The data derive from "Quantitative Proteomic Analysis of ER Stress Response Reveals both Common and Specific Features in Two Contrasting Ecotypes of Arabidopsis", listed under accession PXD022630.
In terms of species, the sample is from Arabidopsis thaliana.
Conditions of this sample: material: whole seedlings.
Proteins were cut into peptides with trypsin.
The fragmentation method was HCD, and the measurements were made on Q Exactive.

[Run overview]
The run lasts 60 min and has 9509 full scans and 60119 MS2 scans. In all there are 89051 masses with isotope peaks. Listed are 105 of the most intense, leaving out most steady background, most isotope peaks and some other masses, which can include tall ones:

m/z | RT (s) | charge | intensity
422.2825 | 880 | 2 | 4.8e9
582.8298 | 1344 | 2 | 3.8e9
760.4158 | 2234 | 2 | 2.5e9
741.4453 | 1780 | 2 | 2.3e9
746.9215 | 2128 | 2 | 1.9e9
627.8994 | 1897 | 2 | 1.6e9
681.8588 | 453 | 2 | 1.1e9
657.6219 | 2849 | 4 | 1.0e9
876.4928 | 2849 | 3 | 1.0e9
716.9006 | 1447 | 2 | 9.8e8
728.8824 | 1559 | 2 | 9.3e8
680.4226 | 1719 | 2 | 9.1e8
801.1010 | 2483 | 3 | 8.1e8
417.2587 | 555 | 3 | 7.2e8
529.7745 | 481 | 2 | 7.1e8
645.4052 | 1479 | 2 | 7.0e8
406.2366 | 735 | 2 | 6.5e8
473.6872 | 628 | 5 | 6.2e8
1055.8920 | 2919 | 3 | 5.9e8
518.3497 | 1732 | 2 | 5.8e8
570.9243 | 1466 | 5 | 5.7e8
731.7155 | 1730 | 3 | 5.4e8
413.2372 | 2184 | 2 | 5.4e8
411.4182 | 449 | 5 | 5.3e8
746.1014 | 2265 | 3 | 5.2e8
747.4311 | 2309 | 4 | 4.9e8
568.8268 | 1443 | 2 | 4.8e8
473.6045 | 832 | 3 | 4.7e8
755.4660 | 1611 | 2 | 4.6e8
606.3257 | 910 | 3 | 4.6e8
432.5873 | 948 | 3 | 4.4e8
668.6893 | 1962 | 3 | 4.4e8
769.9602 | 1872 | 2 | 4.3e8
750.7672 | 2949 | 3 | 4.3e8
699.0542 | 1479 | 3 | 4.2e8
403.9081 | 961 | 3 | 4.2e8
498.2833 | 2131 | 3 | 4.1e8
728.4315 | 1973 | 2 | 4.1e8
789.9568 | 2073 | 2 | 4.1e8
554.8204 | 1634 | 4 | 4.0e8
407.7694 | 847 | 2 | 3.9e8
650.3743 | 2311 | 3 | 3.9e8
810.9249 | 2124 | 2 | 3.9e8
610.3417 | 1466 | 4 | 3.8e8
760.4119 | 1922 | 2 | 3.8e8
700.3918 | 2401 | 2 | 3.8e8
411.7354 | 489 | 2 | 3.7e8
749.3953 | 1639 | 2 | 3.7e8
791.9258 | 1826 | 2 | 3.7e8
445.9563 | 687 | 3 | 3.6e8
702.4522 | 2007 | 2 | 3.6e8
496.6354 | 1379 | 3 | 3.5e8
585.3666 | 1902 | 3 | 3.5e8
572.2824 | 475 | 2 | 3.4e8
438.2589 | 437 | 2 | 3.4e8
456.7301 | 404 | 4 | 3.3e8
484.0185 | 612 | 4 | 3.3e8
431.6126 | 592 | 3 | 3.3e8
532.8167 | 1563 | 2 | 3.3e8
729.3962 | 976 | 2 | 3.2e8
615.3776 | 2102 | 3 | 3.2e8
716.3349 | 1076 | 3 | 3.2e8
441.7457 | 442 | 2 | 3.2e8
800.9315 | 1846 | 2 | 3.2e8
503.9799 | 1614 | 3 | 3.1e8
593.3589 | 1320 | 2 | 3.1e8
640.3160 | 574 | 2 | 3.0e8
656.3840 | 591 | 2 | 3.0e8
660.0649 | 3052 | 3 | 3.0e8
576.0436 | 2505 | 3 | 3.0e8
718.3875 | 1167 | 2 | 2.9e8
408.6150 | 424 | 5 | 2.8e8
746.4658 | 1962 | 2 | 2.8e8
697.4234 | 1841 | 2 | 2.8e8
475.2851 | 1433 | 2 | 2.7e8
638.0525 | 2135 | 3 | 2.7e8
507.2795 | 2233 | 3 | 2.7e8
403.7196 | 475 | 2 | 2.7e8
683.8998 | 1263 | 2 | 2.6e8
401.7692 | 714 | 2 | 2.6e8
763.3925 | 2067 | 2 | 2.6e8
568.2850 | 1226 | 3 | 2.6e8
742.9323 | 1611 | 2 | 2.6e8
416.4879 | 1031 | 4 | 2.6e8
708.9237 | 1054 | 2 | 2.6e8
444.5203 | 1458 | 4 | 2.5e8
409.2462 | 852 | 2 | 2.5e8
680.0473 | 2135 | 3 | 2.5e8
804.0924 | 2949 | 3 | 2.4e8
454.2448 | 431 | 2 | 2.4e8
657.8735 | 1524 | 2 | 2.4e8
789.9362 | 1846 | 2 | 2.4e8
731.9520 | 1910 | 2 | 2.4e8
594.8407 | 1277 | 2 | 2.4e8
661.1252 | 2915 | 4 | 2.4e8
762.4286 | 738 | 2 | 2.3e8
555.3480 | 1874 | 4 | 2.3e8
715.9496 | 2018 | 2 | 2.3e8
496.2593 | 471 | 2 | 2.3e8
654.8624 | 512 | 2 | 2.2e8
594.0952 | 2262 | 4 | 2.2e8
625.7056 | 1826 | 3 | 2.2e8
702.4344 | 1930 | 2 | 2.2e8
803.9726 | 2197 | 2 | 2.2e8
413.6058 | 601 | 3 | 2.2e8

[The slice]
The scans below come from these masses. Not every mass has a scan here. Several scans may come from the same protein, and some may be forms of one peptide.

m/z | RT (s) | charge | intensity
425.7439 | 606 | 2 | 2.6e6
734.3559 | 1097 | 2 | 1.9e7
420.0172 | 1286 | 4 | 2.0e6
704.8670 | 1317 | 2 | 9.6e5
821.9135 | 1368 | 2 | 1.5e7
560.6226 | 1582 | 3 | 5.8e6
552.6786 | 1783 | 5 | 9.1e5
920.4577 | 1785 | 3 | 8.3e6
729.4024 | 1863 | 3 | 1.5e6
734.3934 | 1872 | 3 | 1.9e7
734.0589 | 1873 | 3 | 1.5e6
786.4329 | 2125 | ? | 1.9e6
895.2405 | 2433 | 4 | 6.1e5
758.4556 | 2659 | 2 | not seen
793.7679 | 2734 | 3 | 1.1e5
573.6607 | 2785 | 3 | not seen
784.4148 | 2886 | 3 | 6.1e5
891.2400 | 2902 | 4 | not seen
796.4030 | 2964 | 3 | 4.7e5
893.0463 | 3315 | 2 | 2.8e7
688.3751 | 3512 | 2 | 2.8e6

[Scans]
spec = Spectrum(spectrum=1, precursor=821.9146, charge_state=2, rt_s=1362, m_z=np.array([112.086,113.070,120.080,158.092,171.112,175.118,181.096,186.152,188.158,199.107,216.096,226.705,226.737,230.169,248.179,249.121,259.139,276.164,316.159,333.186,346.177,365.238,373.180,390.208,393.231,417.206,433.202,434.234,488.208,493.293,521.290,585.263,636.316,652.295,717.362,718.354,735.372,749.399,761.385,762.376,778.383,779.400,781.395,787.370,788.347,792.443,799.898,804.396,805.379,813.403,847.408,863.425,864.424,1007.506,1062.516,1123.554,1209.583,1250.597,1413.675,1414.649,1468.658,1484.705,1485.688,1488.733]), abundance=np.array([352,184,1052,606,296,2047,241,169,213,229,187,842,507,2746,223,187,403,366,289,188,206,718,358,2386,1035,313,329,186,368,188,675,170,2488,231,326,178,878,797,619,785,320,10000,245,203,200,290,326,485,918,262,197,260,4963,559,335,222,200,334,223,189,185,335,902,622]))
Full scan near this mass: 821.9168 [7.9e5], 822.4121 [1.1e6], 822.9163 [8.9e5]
Marked peaks: [(779.400, "y7"), (864.424, "b5"), (230.169, "intact tag"), (636.316, "b3"), (390.208, "y7++"), (175.118, "y1"), (120.080, "immonium F"), (393.231, "b1"), (749.399, "b4"), (762.376, "y7-NH3"), (365.238, "a1"), (521.290, "b2"), (761.385, "y7-H2O"), (158.092, "y1-NH3"), (1007.506, "y9"), (259.139, "y2-NH3"), (276.164, "y2"), (112.086, "immonium R-NH3"), (1062.516, "b7"), (1250.597, "y11"), (417.206, "y4-NH3"), (171.112, "int(PT-CO)"), (316.159, "y3-NH3"), (813.403, "prec-NH3++"), (181.096, "int(PT-H2O)"), (199.107, "int(PT)"), (346.177, "int(PTF)"), (1209.583, "b8"), (847.408, "b5-NH3"), (493.293, "a2"), (333.186, "y3"), (249.121, "int(TF)"), (434.234, "y4")]
Candidates, best first:
#1 [TMT6plex]-YQDLDPTFTGTR [secure]
From: Alpha-soluble NSF attachment protein 2 (ASNAP2, Q9SPE6)

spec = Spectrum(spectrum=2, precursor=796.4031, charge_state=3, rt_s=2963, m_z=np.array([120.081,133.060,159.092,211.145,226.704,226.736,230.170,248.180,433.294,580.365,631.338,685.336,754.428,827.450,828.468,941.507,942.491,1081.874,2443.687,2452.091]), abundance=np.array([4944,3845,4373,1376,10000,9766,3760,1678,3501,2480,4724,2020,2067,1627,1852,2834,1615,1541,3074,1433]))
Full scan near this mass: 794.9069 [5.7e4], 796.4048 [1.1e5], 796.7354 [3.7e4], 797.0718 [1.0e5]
Marked peaks: [(120.081, "immonium F"), (631.338, "b3"), (159.092, "immonium W"), (230.170, "intact tag"), (433.294, "y2"), (941.507, "b6"), (580.365, "y3"), (754.428, "y5"), (827.450, "b5")]
Candidates, best first:
#1 [TMT6plex]-NWTPVNWEETFSSFGK[TMT6plex] [probable]
From: Beta-hexosaminidase 1 (HEXO1, A7WM73)

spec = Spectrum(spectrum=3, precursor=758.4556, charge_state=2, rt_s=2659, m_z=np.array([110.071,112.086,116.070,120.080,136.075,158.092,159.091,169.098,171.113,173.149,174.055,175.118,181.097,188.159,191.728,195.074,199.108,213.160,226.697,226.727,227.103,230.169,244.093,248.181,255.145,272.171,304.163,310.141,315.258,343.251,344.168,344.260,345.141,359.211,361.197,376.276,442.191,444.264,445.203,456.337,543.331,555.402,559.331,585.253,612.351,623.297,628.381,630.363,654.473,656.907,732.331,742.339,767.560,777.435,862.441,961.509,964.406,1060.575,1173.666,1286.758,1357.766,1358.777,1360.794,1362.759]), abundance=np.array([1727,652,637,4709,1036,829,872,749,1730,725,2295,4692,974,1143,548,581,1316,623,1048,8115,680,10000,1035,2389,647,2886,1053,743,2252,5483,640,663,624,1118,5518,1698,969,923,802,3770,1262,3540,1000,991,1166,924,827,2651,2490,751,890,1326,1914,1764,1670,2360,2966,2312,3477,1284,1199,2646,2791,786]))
Marked peaks: [(230.169, "intact tag"), (343.251, "b1"), (120.080, "immonium F"), (175.118, "y1"), (456.337, "b2"), (555.402, "b3"), (1173.666, "y11"), (654.473, "b4"), (961.509, "y9"), (1060.575, "y10"), (315.258, "a1"), (767.560, "b5"), (862.441, "y8"), (304.163, "y2"), (244.093, "int(GGE)"), (585.253, "y6-NH3"), (732.331, "y7-NH3"), (158.092, "y1-NH3"), (344.260, "b1 iso1"), (112.086, "immonium R-NH3")]
Candidates, best first:
#1 [TMT6plex]-LIVVIFPSGGER [secure]
From: Bifunctional cystathionine gamma-lyase/cysteine synthase (DES1, F4K5T2) (or a close relative)

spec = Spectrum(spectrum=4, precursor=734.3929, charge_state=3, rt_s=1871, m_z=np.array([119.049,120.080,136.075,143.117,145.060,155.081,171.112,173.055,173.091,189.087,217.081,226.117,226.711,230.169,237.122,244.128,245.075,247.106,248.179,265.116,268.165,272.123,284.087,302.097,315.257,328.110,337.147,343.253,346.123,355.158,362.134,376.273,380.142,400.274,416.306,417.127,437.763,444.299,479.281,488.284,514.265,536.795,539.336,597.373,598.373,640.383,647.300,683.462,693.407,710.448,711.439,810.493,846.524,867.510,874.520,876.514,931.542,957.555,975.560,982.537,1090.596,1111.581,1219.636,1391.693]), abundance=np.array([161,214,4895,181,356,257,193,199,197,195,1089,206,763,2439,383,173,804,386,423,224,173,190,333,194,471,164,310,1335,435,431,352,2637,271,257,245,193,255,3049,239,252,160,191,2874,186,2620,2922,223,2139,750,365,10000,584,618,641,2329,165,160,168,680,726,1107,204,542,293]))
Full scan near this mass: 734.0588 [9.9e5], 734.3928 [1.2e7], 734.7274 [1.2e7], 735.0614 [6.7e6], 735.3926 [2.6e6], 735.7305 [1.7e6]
Marked peaks: [(136.075, "immonium Y"), (444.299, "b2"), (640.383, "y3"), (539.336, "y2"), (376.273, "y1"), (598.373, "b4"), (230.169, "intact tag"), (874.520, "b6"), (343.253, "b1"), (1090.596, "b8"), (217.081, "int(TD)"), (245.075, "int(DE)"), (693.407, "y4-H2O"), (982.537, "y7"), (975.560, "b7"), (867.510, "y6"), (846.524, "a6"), (810.493, "y5"), (1219.636, "b9"), (315.257, "a1"), (346.123, "int(TDE)"), (247.106, "int(YT-H2O)"), (237.122, "int(YT-CO)"), (145.060, "int(N[Deamidated]G-CO)"), (362.134, "int(YTD-H2O)"), (284.087, "int(EN[Deamidated]G-H2O)"), (1391.693, "b11"), (380.142, "int(YTD)"), (155.081, "int(PG)"), (416.306, "a2"), (265.116, "int(YT)"), (647.300, "int(PGLYTD)"), (1111.581, "y8"), (173.055, "int(N[Deamidated]G)"), (173.091, "int(AT)"), (189.087, "int(TD-CO)"), (302.097, "int(EN[Deamidated]G)"), (171.112, "int(GL)"), (417.127, "int(DEN[Deamidated]G)"), (272.123, "int(N[Deamidated]GV)"), (143.117, "int(GL-CO)"), (268.165, "int(PGL)"), (957.555, "b7-H2O"), (328.110, "int(TDE-H2O)")]
Candidates, best first:
#1 [TMT6plex]-ITPGLYTDEN[Deamidated]GVATYK[TMT6plex] [secure]
From: Nucleic acid-binding, OB-fold-like protein (At2g40660, Q93VB0)

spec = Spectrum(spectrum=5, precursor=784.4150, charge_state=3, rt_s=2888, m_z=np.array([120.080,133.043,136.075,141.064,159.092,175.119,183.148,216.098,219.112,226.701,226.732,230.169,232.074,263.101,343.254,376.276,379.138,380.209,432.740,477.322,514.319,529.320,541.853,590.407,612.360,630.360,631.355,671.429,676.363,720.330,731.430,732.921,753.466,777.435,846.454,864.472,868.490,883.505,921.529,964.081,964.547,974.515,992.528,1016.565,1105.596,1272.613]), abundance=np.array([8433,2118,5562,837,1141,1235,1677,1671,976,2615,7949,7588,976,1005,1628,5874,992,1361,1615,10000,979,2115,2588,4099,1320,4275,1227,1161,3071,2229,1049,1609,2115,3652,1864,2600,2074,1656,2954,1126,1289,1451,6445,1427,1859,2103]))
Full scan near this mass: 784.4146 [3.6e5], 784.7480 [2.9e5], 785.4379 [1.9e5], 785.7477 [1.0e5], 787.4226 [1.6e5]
Marked peaks: [(477.322, "y2"), (120.080, "immonium F"), (230.169, "intact tag"), (992.528, "b7"), (376.276, "y1"), (136.075, "immonium Y"), (630.360, "b4"), (590.407, "y3"), (777.435, "b5"), (864.472, "b6"), (133.043, "immonium C(cam)"), (529.320, "b3"), (753.466, "y4"), (868.490, "y5"), (846.454, "b6-H2O"), (1105.596, "b8"), (216.098, "int(SQ)"), (974.515, "b7-H2O"), (612.360, "b4-H2O"), (631.355, "b4 iso1"), (263.101, "int(FD)"), (379.138, "int(C[Carbamidomethyl]AF)"), (219.112, "int(AF)"), (232.074, "int(C[Carbamidomethyl]A)")]
Candidates, best first:
#1 [TMT6plex]-GLETFSQLC[Carbamidomethyl]AFDYITK[TMT6plex] [secure]
From: Beta-hexosaminidase 1 (HEXO1, A7WM73)

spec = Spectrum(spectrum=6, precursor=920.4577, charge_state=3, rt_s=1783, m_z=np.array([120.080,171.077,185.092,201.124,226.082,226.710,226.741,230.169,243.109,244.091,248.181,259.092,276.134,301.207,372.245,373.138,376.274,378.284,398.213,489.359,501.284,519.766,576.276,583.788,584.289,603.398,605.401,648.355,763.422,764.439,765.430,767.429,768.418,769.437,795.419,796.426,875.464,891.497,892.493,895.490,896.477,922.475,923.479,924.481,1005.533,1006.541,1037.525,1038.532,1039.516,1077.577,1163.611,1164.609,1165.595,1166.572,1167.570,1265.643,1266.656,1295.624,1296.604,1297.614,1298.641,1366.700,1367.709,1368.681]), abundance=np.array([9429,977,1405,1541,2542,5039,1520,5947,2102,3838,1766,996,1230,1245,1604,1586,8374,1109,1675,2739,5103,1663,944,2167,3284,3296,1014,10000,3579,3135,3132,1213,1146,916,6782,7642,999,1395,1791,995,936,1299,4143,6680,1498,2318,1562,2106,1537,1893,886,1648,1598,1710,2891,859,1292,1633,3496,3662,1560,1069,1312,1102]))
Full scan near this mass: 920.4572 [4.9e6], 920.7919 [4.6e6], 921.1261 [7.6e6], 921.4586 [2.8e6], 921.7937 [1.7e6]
Marked peaks: [(648.355, "b4"), (120.080, "immonium F"), (376.274, "y1"), (795.419, "b5"), (230.169, "intact tag"), (501.284, "b3"), (923.479, "b6"), (763.422, "y4"), (603.398, "y3"), (764.439, "y4 iso1"), (765.430, "y4 iso2"), (489.359, "y2"), (1166.572, "b8"), (1295.624, "b9"), (372.245, "b2"), (373.138, "int(NEE)"), (1037.525, "b7"), (1005.533, "y6"), (891.497, "y5"), (301.207, "b1"), (767.429, "a5"), (895.490, "a6"), (1163.611, "y8")]
Candidates, best first:
#1 [TMT6plex]-AAEFFQNEEVTTSANQC[Carbamidomethyl]NLK[TMT6plex] [secure]
From: Alpha-soluble NSF attachment protein 2 (ASNAP2, Q9SPE6)

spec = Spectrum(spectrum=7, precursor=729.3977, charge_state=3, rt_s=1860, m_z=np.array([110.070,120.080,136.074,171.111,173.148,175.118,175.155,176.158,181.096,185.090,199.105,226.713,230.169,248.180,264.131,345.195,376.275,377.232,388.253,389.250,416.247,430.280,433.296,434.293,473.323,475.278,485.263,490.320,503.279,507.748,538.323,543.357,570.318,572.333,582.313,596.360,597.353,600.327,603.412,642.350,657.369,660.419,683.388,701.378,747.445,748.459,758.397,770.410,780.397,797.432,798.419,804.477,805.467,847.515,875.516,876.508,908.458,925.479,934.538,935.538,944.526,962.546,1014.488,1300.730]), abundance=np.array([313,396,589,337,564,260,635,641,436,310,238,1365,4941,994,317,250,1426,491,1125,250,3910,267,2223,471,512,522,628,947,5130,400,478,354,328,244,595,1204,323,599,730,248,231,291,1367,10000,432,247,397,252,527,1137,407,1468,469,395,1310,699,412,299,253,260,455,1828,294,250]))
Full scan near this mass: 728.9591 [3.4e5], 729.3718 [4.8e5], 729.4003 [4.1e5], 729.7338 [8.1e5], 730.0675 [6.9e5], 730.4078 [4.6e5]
Marked peaks: [(230.169, "intact tag"), (433.296, "y2"), (962.546, "b8"), (804.477, "b6"), (376.275, "y1"), (683.388, "y4"), (875.516, "b7"), (596.360, "y3"), (797.432, "y5"), (490.320, "b2"), (603.412, "b3"), (876.508, "b7 iso1"), (136.074, "immonium Y"), (780.397, "y5-NH3"), (377.232, "b1"), (434.293, "y2 iso1"), (805.467, "b6 iso1"), (944.526, "b8-H2O"), (908.458, "y6-NH3"), (120.080, "immonium F"), (847.515, "a7"), (597.353, "y3 iso1"), (925.479, "y6"), (660.419, "b4")]
Candidates, best first:
#1 [TMT6plex]-FLLGSGASPTTQNSYGK[TMT6plex] [secure]
From: hypothetical protein (At3g09890, A0A384KNF9)

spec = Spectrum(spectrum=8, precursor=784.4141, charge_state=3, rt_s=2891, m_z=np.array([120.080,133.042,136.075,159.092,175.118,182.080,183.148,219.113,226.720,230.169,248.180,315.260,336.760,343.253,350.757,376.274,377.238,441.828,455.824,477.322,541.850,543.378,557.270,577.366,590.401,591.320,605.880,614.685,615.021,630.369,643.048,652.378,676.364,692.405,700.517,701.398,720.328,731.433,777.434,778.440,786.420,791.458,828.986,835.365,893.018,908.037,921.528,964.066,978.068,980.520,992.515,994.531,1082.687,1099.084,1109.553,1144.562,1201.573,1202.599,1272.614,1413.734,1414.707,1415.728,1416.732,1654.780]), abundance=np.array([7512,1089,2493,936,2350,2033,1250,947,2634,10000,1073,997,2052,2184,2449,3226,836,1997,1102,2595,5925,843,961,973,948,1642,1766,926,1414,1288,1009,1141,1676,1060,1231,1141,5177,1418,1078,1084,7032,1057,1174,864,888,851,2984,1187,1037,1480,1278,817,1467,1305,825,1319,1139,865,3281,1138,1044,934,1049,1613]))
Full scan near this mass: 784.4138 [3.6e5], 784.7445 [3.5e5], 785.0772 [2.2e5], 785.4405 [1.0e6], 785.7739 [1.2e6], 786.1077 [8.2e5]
Same precursor as scan 5 and at about the same time. Recurring here: scan 5's b4, b5, b7, y1, y2 and y3.
Marked peaks: [(230.169, "intact tag"), (120.080, "immonium F"), (376.274, "y1"), (477.322, "y2"), (136.075, "immonium Y"), (630.369, "b4"), (992.515, "b7"), (133.042, "immonium C(cam)"), (778.440, "b5 iso1"), (777.434, "b5"), (590.401, "y3"), (377.238, "y4++")]
Candidates, best first:
#1 [TMT6plex]-GLETFSQLC[Carbamidomethyl]AFDYITK[TMT6plex] [probable]
From: Beta-hexosaminidase 1 (HEXO1, A7WM73)

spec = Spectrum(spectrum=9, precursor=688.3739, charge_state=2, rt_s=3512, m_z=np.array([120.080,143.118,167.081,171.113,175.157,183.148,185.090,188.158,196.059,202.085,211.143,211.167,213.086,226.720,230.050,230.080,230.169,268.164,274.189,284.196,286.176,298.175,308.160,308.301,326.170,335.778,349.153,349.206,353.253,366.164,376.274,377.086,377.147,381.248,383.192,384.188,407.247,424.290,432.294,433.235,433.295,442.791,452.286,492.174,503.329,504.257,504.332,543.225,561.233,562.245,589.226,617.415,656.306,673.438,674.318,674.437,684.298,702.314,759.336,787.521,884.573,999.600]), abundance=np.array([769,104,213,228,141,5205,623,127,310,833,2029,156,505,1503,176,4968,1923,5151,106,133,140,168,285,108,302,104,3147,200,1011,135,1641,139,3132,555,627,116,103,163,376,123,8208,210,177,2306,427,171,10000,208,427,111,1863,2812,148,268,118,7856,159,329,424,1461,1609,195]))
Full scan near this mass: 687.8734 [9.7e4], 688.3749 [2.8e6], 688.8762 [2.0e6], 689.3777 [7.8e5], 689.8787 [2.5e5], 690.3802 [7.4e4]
Marked peaks: [(674.437, "y5"), (617.415, "y4"), (230.169, "intact tag"), (376.274, "y1"), (787.521, "y6"), (759.336, "b6"), (702.314, "b5"), (674.318, "a5")]
Candidates, best first:
#1 [Acetyl]-M[Oxidation]ERNIGAGLK[TMT6plex] [uncertain]
From: Peptidase C1A papain C-terminal domain-containing protein (C24_LOCUS11785, A0A5S9X9L6), if the peptide is right

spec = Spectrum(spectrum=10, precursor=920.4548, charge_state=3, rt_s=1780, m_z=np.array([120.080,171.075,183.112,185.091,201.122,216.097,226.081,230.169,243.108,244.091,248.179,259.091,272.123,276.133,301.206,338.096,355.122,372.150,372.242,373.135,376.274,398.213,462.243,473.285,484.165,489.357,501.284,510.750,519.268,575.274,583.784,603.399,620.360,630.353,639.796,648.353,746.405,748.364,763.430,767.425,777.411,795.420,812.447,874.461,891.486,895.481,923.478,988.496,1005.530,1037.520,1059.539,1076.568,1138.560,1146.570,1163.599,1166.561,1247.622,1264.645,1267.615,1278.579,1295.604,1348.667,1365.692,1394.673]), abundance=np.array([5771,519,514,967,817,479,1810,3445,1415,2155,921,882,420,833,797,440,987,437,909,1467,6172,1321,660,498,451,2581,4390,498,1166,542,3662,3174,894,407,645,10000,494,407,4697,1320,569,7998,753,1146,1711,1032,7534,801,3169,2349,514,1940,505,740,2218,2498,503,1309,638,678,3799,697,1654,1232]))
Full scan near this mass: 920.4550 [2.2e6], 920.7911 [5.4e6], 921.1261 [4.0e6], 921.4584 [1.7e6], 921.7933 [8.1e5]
The same precursor as scan 6 and at about the same time. The peaks in common include that scan's b9, y1, y2, y3, y4, y5, y6 and y8.
Marked peaks: [(648.353, "b4"), (795.420, "b5"), (923.478, "b6"), (376.274, "y1"), (120.080, "immonium F"), (763.430, "y4"), (501.284, "b3"), (1295.604, "b9"), (230.169, "intact tag"), (603.399, "y3"), (1005.530, "y6"), (489.357, "y2"), (1166.561, "b8"), (1037.520, "b7"), (1163.599, "y8"), (244.091, "int(NE)"), (1076.568, "y7"), (226.081, "int(NE-H2O)"), (891.486, "y5"), (1365.692, "y10"), (373.135, "int(NEE)"), (243.108, "int(QN)"), (767.425, "a5"), (1264.645, "y9"), (1394.673, "b10"), (874.461, "y5-NH3"), (895.481, "a6"), (355.122, "int(NEE-H2O)"), (372.242, "b2"), (620.360, "a4"), (259.091, "int(EE)"), (276.133, "int(FQ)"), (201.122, "int(VT)"), (988.496, "y6-NH3"), (301.206, "b1"), (1146.570, "y8-NH3"), (1348.667, "y10-NH3"), (1278.579, "b9-NH3"), (1267.615, "a9"), (777.411, "b5-H2O"), (183.112, "int(VT-H2O)"), (1059.539, "y7-NH3"), (1138.560, "a8"), (1247.622, "y9-NH3"), (473.285, "a3"), (746.405, "y4-NH3"), (216.097, "int(NE-CO)"), (372.150, "int(QNE)")]
Candidates, best first:
#1 [TMT6plex]-AAEFFQNEEVTTSANQC[Carbamidomethyl]NLK[TMT6plex] [secure]
From: Alpha-soluble NSF attachment protein 2 (ASNAP2, Q9SPE6)

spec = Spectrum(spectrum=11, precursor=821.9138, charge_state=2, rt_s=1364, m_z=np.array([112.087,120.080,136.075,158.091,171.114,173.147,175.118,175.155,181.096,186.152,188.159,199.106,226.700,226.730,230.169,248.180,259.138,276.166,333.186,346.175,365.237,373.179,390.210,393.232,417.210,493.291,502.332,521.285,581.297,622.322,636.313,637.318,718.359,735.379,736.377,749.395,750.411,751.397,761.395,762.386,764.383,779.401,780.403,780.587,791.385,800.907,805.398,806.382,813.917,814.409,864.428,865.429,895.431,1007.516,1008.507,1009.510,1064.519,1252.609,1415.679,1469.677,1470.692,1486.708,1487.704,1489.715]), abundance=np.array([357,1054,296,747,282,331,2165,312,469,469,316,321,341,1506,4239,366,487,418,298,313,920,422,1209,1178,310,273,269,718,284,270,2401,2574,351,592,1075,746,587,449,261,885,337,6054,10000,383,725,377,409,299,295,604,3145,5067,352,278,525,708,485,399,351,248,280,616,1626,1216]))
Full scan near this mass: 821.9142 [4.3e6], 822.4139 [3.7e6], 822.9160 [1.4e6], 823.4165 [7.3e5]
The same precursor as scan 1 and at about the same time. Recurring here: that scan's b4, b5, y1, y2, y3, y7, y7++ and y9.
Marked peaks: [(779.401, "y7"), (230.169, "intact tag"), (864.428, "b5"), (636.313, "b3"), (175.118, "y1"), (390.210, "y7++"), (393.232, "b1"), (120.080, "immonium F"), (365.237, "a1"), (762.386, "y7-NH3"), (158.091, "y1-NH3"), (749.395, "b4"), (521.285, "b2"), (750.411, "b4 iso1"), (259.138, "y2-NH3"), (276.166, "y2"), (112.087, "immonium R-NH3"), (346.175, "int(PTF)"), (417.210, "y4-NH3"), (333.186, "y3"), (136.075, "immonium Y"), (581.297, "y5"), (1007.516, "y9"), (493.291, "a2"), (761.395, "y7-H2O")]
Candidates, best first:
#1 [TMT6plex]-YQDLDPTFTGTR [secure]
From: Alpha-soluble NSF attachment protein 2 (ASNAP2, Q9SPE6)

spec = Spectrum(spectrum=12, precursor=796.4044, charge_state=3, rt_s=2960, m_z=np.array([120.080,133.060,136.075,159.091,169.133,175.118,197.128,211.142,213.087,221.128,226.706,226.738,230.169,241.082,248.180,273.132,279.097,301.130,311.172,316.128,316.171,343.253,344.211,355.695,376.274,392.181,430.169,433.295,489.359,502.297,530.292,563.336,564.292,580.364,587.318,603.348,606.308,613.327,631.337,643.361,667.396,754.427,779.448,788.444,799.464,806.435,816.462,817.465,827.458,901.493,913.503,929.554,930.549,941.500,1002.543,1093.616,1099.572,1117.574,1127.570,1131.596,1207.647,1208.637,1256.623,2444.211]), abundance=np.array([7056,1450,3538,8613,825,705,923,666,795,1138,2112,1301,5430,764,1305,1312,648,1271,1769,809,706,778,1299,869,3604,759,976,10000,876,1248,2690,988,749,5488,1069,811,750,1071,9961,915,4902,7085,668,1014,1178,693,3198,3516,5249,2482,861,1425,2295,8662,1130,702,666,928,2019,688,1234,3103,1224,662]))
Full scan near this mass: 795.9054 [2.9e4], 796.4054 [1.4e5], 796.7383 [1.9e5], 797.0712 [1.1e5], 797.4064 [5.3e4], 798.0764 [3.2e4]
Same precursor as scan 2 and at about the same time. The peaks in common include scan 2's b3, b5, b6, y2, y3 and y5.
Marked peaks: [(433.295, "y2"), (631.337, "b3"), (941.500, "b6"), (159.091, "immonium W"), (754.427, "y5"), (120.080, "immonium F"), (580.364, "y3"), (230.169, "intact tag"), (827.458, "b5"), (667.396, "y4"), (376.274, "y1"), (530.292, "b2"), (901.493, "y6"), (1127.570, "b7"), (311.172, "int(PVN)"), (273.132, "int(NW-CO)"), (344.211, "b1"), (301.130, "int(NW)"), (502.297, "a2"), (1256.623, "b8"), (799.464, "a5"), (1002.543, "y7"), (613.327, "b3-H2O"), (563.336, "y3-NH3"), (430.169, "int(NWE)"), (197.128, "int(PV)"), (913.503, "a6"), (169.133, "int(PV-CO)"), (603.348, "a3"), (316.128, "int(WE)"), (1099.572, "a7")]
Candidates, best first:
#1 [TMT6plex]-NWTPVNWEETFSSFGK[TMT6plex] [secure]
From: Beta-hexosaminidase 1 (HEXO1, A7WM73)

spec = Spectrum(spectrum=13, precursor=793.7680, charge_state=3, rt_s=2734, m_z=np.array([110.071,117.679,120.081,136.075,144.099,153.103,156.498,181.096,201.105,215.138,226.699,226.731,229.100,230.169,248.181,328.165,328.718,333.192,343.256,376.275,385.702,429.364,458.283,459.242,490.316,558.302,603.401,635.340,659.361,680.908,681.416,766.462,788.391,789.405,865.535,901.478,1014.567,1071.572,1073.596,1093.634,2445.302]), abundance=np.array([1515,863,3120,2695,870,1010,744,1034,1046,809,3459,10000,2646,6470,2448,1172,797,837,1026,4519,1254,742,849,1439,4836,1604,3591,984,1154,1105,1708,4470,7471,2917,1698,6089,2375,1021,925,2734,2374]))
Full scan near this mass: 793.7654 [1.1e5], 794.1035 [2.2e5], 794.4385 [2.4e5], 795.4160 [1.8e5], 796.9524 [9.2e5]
Marked peaks: [(788.391, "b5"), (230.169, "intact tag"), (901.478, "b6"), (490.316, "y2"), (376.275, "y1"), (766.462, "y4"), (603.401, "y3"), (789.405, "b5 iso1"), (1093.634, "y7"), (136.075, "immonium Y"), (229.100, "int(PM)"), (1014.567, "b7"), (865.535, "y5"), (558.302, "b3"), (459.242, "b2"), (328.165, "int(PMV)"), (659.361, "b4"), (201.105, "int(PM-CO)"), (1071.572, "b8")]
Candidates, best first:
#1 [TMT6plex]-NDVTELIGNTPMVYLNK[TMT6plex] [secure]
From: Bifunctional cystathionine gamma-lyase/cysteine synthase (DES1, F4K5T2)

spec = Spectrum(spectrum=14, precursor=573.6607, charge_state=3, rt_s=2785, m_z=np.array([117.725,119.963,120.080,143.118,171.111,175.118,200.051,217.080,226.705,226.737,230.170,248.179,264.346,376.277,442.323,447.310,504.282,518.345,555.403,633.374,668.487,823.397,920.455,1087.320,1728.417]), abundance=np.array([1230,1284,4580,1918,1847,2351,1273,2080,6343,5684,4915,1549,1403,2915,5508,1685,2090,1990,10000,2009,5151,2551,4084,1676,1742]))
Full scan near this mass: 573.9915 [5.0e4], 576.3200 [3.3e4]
Marked peaks: [(555.403, "b3"), (442.323, "b2"), (668.487, "b4"), (230.170, "intact tag"), (920.455, "y8"), (823.397, "y7"), (175.118, "y1"), (504.282, "y4")]
Candidates, best first:
#1 [TMT6plex]-VILLMPSTMSLER [secure]
From: Bifunctional cystathionine gamma-lyase/cysteine synthase (DES1, F4K5T2)

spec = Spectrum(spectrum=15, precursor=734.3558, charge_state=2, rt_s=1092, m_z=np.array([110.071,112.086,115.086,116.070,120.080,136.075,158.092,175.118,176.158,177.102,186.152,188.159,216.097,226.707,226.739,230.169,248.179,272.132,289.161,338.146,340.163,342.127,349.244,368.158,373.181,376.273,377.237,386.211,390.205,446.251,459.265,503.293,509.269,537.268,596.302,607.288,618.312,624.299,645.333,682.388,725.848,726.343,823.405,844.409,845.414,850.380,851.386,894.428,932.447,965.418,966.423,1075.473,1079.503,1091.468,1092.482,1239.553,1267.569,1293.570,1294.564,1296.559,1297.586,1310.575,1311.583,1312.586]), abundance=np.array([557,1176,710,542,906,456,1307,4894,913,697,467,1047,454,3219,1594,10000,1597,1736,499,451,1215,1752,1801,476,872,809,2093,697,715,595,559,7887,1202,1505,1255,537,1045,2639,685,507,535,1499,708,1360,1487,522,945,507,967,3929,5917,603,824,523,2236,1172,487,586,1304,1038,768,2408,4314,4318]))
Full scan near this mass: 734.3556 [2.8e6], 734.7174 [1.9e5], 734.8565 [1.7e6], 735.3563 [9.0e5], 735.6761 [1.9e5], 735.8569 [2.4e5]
Marked peaks: [(230.169, "intact tag"), (503.293, "y4"), (175.118, "y1"), (965.418, "b6"), (624.299, "b3"), (377.237, "b1"), (349.244, "a1"), (342.127, "int(PED)"), (272.132, "y2-NH3"), (537.268, "b2"), (844.409, "y7"), (158.092, "y1-NH3"), (596.302, "a3"), (509.269, "a2"), (112.086, "immonium R-NH3"), (618.312, "y5"), (120.080, "immonium F"), (373.181, "y3-NH3"), (390.205, "y3"), (1293.570, "b9"), (725.848, "prec-NH3++"), (1091.468, "y9"), (850.380, "b5"), (289.161, "y2")]
Candidates, best first:
#1 [TMT6plex]-FC[Carbamidomethyl]SPEDLTNR [secure]
From: Nucleic acid-binding, OB-fold-like protein (At2g40660, Q93VB0)

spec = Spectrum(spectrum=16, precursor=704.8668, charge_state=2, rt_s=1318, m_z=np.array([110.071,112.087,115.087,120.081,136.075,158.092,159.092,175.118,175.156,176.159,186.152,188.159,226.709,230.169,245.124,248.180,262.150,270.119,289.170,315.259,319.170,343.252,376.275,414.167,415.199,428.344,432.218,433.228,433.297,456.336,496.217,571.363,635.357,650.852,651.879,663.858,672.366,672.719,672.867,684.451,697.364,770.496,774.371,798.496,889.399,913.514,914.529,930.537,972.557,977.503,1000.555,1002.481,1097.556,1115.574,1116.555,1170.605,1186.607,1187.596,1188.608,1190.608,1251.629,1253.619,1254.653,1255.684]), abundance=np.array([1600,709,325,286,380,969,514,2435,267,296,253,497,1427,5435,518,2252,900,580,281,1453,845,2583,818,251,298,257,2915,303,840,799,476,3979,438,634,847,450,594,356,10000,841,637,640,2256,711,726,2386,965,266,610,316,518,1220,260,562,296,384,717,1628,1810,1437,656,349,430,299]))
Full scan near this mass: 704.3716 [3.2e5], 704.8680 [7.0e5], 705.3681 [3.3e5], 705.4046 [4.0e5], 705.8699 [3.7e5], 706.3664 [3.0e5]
Marked peaks: [(672.867, "prec-CH4SO++"), (230.169, "intact tag"), (571.363, "b3"), (432.218, "y4-CH4SO"), (343.252, "b1"), (175.118, "y1"), (913.514, "b6"), (774.371, "y7-CH4SO"), (315.259, "a1"), (1002.481, "y9-CH4SO"), (158.092, "y1-NH3"), (914.529, "b6 iso1"), (262.150, "y2"), (684.451, "b4"), (456.336, "b2"), (889.399, "y8-CH4SO"), (798.496, "b5"), (112.087, "immonium R-NH3"), (770.496, "a5"), (972.557, "a7"), (245.124, "y2-NH3"), (1000.555, "b7"), (496.217, "y4"), (1170.605, "b9-CH4SO"), (433.228, "y4-CH4SO iso1"), (428.344, "a2")]
Candidates, best first:
#1 [TMT6plex]-LLDINDSM[Oxidation]SR [secure]
From: Golgi SNAP receptor complex member 1-2 (GOS12, O22151)

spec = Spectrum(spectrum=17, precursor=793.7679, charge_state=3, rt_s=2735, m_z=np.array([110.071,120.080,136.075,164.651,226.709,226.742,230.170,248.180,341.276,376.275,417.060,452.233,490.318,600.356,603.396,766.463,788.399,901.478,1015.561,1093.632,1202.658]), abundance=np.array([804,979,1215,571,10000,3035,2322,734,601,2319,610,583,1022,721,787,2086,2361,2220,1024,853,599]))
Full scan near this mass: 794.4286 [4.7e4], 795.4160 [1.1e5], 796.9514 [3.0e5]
The same precursor as scan 13 and at about the same time. The peaks in common include scan 13's b5, b6, y1, y2, y3, y4 and y7.
Marked peaks: [(788.399, "b5"), (230.170, "intact tag"), (376.275, "y1"), (901.478, "b6"), (766.463, "y4"), (136.075, "immonium Y"), (490.318, "y2"), (1093.632, "y7"), (603.396, "y3")]
Candidates, best first:
#1 [TMT6plex]-NDVTELIGNTPMVYLNK[TMT6plex] [probable]
From: Bifunctional cystathionine gamma-lyase/cysteine synthase (DES1, F4K5T2)

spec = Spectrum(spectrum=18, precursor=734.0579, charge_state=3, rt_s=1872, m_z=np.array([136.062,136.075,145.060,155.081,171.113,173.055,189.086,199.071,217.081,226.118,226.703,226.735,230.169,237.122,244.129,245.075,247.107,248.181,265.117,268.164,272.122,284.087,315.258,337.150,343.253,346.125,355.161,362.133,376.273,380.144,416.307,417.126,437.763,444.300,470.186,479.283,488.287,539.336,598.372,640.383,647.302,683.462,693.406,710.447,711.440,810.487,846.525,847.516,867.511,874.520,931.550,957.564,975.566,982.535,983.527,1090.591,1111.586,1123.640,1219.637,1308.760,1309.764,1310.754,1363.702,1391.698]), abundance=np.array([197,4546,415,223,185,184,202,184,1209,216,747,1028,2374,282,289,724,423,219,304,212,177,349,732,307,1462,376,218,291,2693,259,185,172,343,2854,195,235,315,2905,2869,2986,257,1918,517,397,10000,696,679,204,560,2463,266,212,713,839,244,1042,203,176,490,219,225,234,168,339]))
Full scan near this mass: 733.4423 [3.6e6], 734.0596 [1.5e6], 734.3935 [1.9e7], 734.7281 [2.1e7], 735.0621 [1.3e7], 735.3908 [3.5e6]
Against scan 4, this peptide measures about 1.01 Da lighter. The peaks in common include that scan's b7, b8, b9, y1, y2, y3, y5 and y6.
Marked peaks: [(136.075, "immonium Y"), (640.383, "y3"), (539.336, "y2"), (598.372, "b4"), (444.300, "b2"), (376.273, "y1"), (874.520, "b6"), (230.169, "intact tag"), (343.253, "b1"), (217.081, "int(TD)"), (1090.591, "b8"), (315.258, "a1"), (245.075, "int(DE)"), (975.566, "b7"), (810.487, "y5"), (846.525, "a6"), (867.511, "y6"), (693.406, "y4-H2O"), (1219.637, "b9"), (247.107, "int(YT-H2O)"), (346.125, "int(TDE)"), (265.117, "int(YT)"), (362.133, "int(YTD-H2O)"), (237.122, "int(YT-CO)"), (380.144, "int(YTD)"), (647.302, "int(PGLYTD)"), (155.081, "int(PG)"), (957.564, "b7-H2O"), (268.164, "int(PGL)"), (847.516, "a6 iso1"), (189.086, "int(TD-CO)"), (416.307, "a2"), (171.113, "int(GL)"), (199.071, "int(TD-H2O)")]
Candidates, best first:
#1 [TMT6plex]-ITPGLYTDENGVATYK[TMT6plex] [probable]
From: Nucleic acid-binding, OB-fold-like protein (At2g40660, Q93VB0)

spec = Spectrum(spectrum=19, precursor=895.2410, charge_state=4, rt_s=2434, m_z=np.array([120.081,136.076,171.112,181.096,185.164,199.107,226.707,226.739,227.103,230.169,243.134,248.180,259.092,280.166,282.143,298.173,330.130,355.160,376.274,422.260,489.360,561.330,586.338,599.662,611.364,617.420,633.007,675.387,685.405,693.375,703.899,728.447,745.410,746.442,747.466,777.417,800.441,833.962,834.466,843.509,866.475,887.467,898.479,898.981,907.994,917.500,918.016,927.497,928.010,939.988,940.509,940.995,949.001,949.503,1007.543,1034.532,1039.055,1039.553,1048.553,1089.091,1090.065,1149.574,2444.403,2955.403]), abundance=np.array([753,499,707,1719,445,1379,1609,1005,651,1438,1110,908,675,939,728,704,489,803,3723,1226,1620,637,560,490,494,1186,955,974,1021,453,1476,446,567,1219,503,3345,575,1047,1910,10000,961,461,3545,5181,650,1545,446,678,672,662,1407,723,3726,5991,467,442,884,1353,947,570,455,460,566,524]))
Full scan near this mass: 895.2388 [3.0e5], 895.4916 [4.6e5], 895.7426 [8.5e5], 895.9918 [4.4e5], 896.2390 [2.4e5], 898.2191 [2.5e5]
Marked peaks: [(843.509, "y5"), (949.503, "b12++ iso1"), (898.981, "b11++ iso1"), (949.001, "b12++"), (376.274, "y1"), (898.479, "b11++"), (777.417, "b9++"), (834.466, "b10++ iso1"), (181.096, "int(TP-H2O)"), (489.360, "y2"), (703.899, "b8++"), (230.169, "intact tag"), (199.107, "int(TP)"), (1039.553, "b14-NH3++"), (422.260, "y5++"), (617.420, "y3"), (243.134, "int(LE)"), (833.962, "b10++"), (675.387, "b7++"), (280.166, "int(PTV-H2O)"), (1039.055, "b14-H2O++"), (355.160, "int(PEQ)"), (171.112, "int(AV)"), (298.173, "int(PTV)"), (259.092, "int(EE)"), (939.988, "b12-H2O++"), (227.103, "int(PE)"), (561.330, "b5++"), (136.076, "immonium Y"), (330.130, "int(EEA)"), (728.447, "y4-H2O")]
Candidates, best first:
#1 [TMT6plex]-LK[TMT6plex]EEYVEGM[Oxidation]LETPTVIEEAVPEQLK[TMT6plex] [secure]
From: Probable plastid-lipid-associated protein 13, chloroplastic (PAP13, Q8S9M1)

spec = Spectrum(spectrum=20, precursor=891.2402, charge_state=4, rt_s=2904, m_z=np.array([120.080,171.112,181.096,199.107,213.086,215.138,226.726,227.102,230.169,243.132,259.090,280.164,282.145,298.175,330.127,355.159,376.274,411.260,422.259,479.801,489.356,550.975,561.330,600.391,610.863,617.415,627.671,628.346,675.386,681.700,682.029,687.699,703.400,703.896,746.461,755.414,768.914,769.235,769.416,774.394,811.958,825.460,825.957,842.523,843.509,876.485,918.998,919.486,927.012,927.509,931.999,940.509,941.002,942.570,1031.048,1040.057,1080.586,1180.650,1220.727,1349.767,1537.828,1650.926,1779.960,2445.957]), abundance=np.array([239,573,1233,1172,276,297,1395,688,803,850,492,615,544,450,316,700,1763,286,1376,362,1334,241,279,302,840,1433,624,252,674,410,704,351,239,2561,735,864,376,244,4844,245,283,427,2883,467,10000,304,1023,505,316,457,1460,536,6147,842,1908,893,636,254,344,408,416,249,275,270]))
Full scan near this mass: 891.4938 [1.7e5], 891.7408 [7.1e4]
Against scan 19, the neutral mass is about 16.00 Da lighter. The peaks in common include that scan's b5++, b7++, b8++, y1, y2, y3, y5 and y5++. Moved by the same mass, divided by the ion's charge: scan 19's b9++ to 769.416, b10++ to 825.957, b12++ to 941.002.
Marked peaks: [(843.509, "y5"), (941.002, "b12++"), (769.416, "b9++"), (825.957, "b10++"), (703.896, "b8++"), (1031.048, "b14-H2O++"), (376.274, "y1"), (931.999, "b12-H2O++"), (617.415, "y3"), (422.259, "y5++"), (489.356, "y2"), (181.096, "int(TP-H2O)"), (199.107, "int(TP)"), (1040.057, "b14++"), (243.132, "int(LE)"), (942.570, "y6"), (610.863, "b6++"), (230.169, "intact tag"), (746.461, "y4"), (355.159, "int(PEQ)"), (227.102, "int(PE)"), (675.386, "b7++"), (1080.586, "b15-H2O++"), (280.164, "int(PTV-H2O)"), (171.112, "int(AV)"), (259.090, "int(EE)"), (298.175, "int(PTV)"), (1537.828, "b9"), (1349.767, "b7"), (479.801, "b4++"), (1220.727, "b6"), (330.127, "int(EEA)"), (600.391, "y3-NH3"), (215.138, "int(LE-CO)"), (411.260, "int(PTVI)"), (561.330, "b5++"), (1779.960, "b11"), (1650.926, "b10")]
Candidates, best first:
#1 [TMT6plex]-LK[TMT6plex]EEYVEGMLETPTVIEEAVPEQLK[TMT6plex] [secure]
From: Probable plastid-lipid-associated protein 13, chloroplastic (PAP13, Q8S9M1)

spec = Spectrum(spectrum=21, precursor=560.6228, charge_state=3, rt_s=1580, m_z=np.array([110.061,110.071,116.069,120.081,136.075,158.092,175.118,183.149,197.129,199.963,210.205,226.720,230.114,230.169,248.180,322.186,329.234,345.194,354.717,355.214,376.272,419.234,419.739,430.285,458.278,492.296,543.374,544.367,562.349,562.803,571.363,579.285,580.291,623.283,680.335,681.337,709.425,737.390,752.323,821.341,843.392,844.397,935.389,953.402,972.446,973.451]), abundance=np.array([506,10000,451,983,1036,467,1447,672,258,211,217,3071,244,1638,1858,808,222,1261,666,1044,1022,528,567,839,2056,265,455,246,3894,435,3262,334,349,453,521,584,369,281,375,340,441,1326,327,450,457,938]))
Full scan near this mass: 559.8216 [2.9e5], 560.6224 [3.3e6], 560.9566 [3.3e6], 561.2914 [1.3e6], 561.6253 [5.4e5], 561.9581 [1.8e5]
Marked peaks: [(110.071, "immonium H"), (571.363, "b3"), (458.278, "b2"), (230.169, "intact tag"), (175.118, "y1"), (345.194, "b1"), (136.075, "immonium Y"), (120.081, "immonium F"), (430.285, "a2"), (322.186, "y2"), (354.717, "b4++"), (419.739, "b5++ iso1"), (419.234, "b5++"), (680.335, "y5"), (158.092, "y1-NH3"), (972.446, "y7"), (543.374, "a3"), (843.392, "y6"), (579.285, "y4"), (230.114, "int(TQ)")]
Candidates, best first:
#1 [TMT6plex]-DILHEYTQEFR [secure]
From: Golgi SNAP receptor complex member 1-2 (GOS12, O22151)

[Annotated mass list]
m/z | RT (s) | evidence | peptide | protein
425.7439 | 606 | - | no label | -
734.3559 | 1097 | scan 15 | [TMT6plex]-FC[Carbamidomethyl]SPEDLTNR | Nucleic acid-binding, OB-fold-like protein (Q93VB0)
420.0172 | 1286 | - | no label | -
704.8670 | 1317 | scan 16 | [TMT6plex]-LLDINDSM[Oxidation]SR | GOS12
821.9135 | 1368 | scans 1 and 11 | [TMT6plex]-YQDLDPTFTGTR | ASNAP2
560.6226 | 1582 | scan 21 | [TMT6plex]-DILHEYTQEFR | GOS12
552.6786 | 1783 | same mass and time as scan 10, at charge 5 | [TMT6plex]-AAEFFQNEEVTTSANQC[Carbamidomethyl]NLK[TMT6plex] | ASNAP2
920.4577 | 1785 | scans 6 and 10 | [TMT6plex]-AAEFFQNEEVTTSANQC[Carbamidomethyl]NLK[TMT6plex] | ASNAP2
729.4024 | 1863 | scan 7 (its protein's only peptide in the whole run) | [TMT6plex]-FLLGSGASPTTQNSYGK[TMT6plex] | hypothetical protein (A0A384KNF9) (rests on one peptide)
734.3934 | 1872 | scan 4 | [TMT6plex]-ITPGLYTDEN[Deamidated]GVATYK[TMT6plex] | Nucleic acid-binding, OB-fold-like protein (Q93VB0)
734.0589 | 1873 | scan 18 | [TMT6plex]-ITPGLYTDENGVATYK[TMT6plex] | Nucleic acid-binding, OB-fold-like protein (Q93VB0)
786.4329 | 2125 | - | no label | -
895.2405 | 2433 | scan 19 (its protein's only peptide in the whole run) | [TMT6plex]-LK[TMT6plex]EEYVEGM[Oxidation]LETPTVIEEAVPEQLK[TMT6plex] | PAP13 (rests on one peptide)
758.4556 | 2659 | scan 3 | [TMT6plex]-LIVVIFPSGGER | DES1 (or a close relative)
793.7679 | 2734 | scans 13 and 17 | [TMT6plex]-NDVTELIGNTPMVYLNK[TMT6plex] | DES1
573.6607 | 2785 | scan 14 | [TMT6plex]-VILLMPSTMSLER | DES1
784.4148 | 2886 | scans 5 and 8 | [TMT6plex]-GLETFSQLC[Carbamidomethyl]AFDYITK[TMT6plex] | HEXO1
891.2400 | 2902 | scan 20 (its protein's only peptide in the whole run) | [TMT6plex]-LK[TMT6plex]EEYVEGMLETPTVIEEAVPEQLK[TMT6plex] | PAP13 (rests on one peptide)
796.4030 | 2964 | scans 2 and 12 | [TMT6plex]-NWTPVNWEETFSSFGK[TMT6plex] | HEXO1
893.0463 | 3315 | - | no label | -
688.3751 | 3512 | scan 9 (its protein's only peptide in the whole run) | [Acetyl]-M[Oxidation]ERNIGAGLK[TMT6plex] (only a guess) | Peptidase C1A papain C-terminal domain-containing protein (A0A5S9X9L6), if the peptide is right (rests on one peptide)

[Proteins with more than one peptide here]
- Scans 1, 6, 10 and 11: 2 peptides of Alpha-soluble NSF attachment protein 2 (ASNAP2, Q9SPE6). These scans cover residues 138-157 and 219-230 of its 289 residues.
- Scans 2, 5, 8 and 12: 2 peptides of Beta-hexosaminidase 1 (HEXO1, A7WM73). These scans cover residues 153-168 and 374-389 of its 541 residues.
- Scans 3, 13, 14 and 17: 3 peptides of Bifunctional cystathionine gamma-lyase/cysteine synthase (DES1, F4K5T2). These scans cover residues 9-25, 95-107 and 292-303 of its 323 residues. 1 of the peptides could also come from a close relative.
- Scans 4, 15 and 18: 2 peptides of Nucleic acid-binding, OB-fold-like protein (At2g40660, Q93VB0). These scans cover residues 273-282 and 353-368 of its 389 residues.
- Scans 16 and 21: 2 peptides of Golgi SNAP receptor complex member 1-2 (GOS12, O22151). These scans cover residues 92-101 and 121-131 of its 257 residues.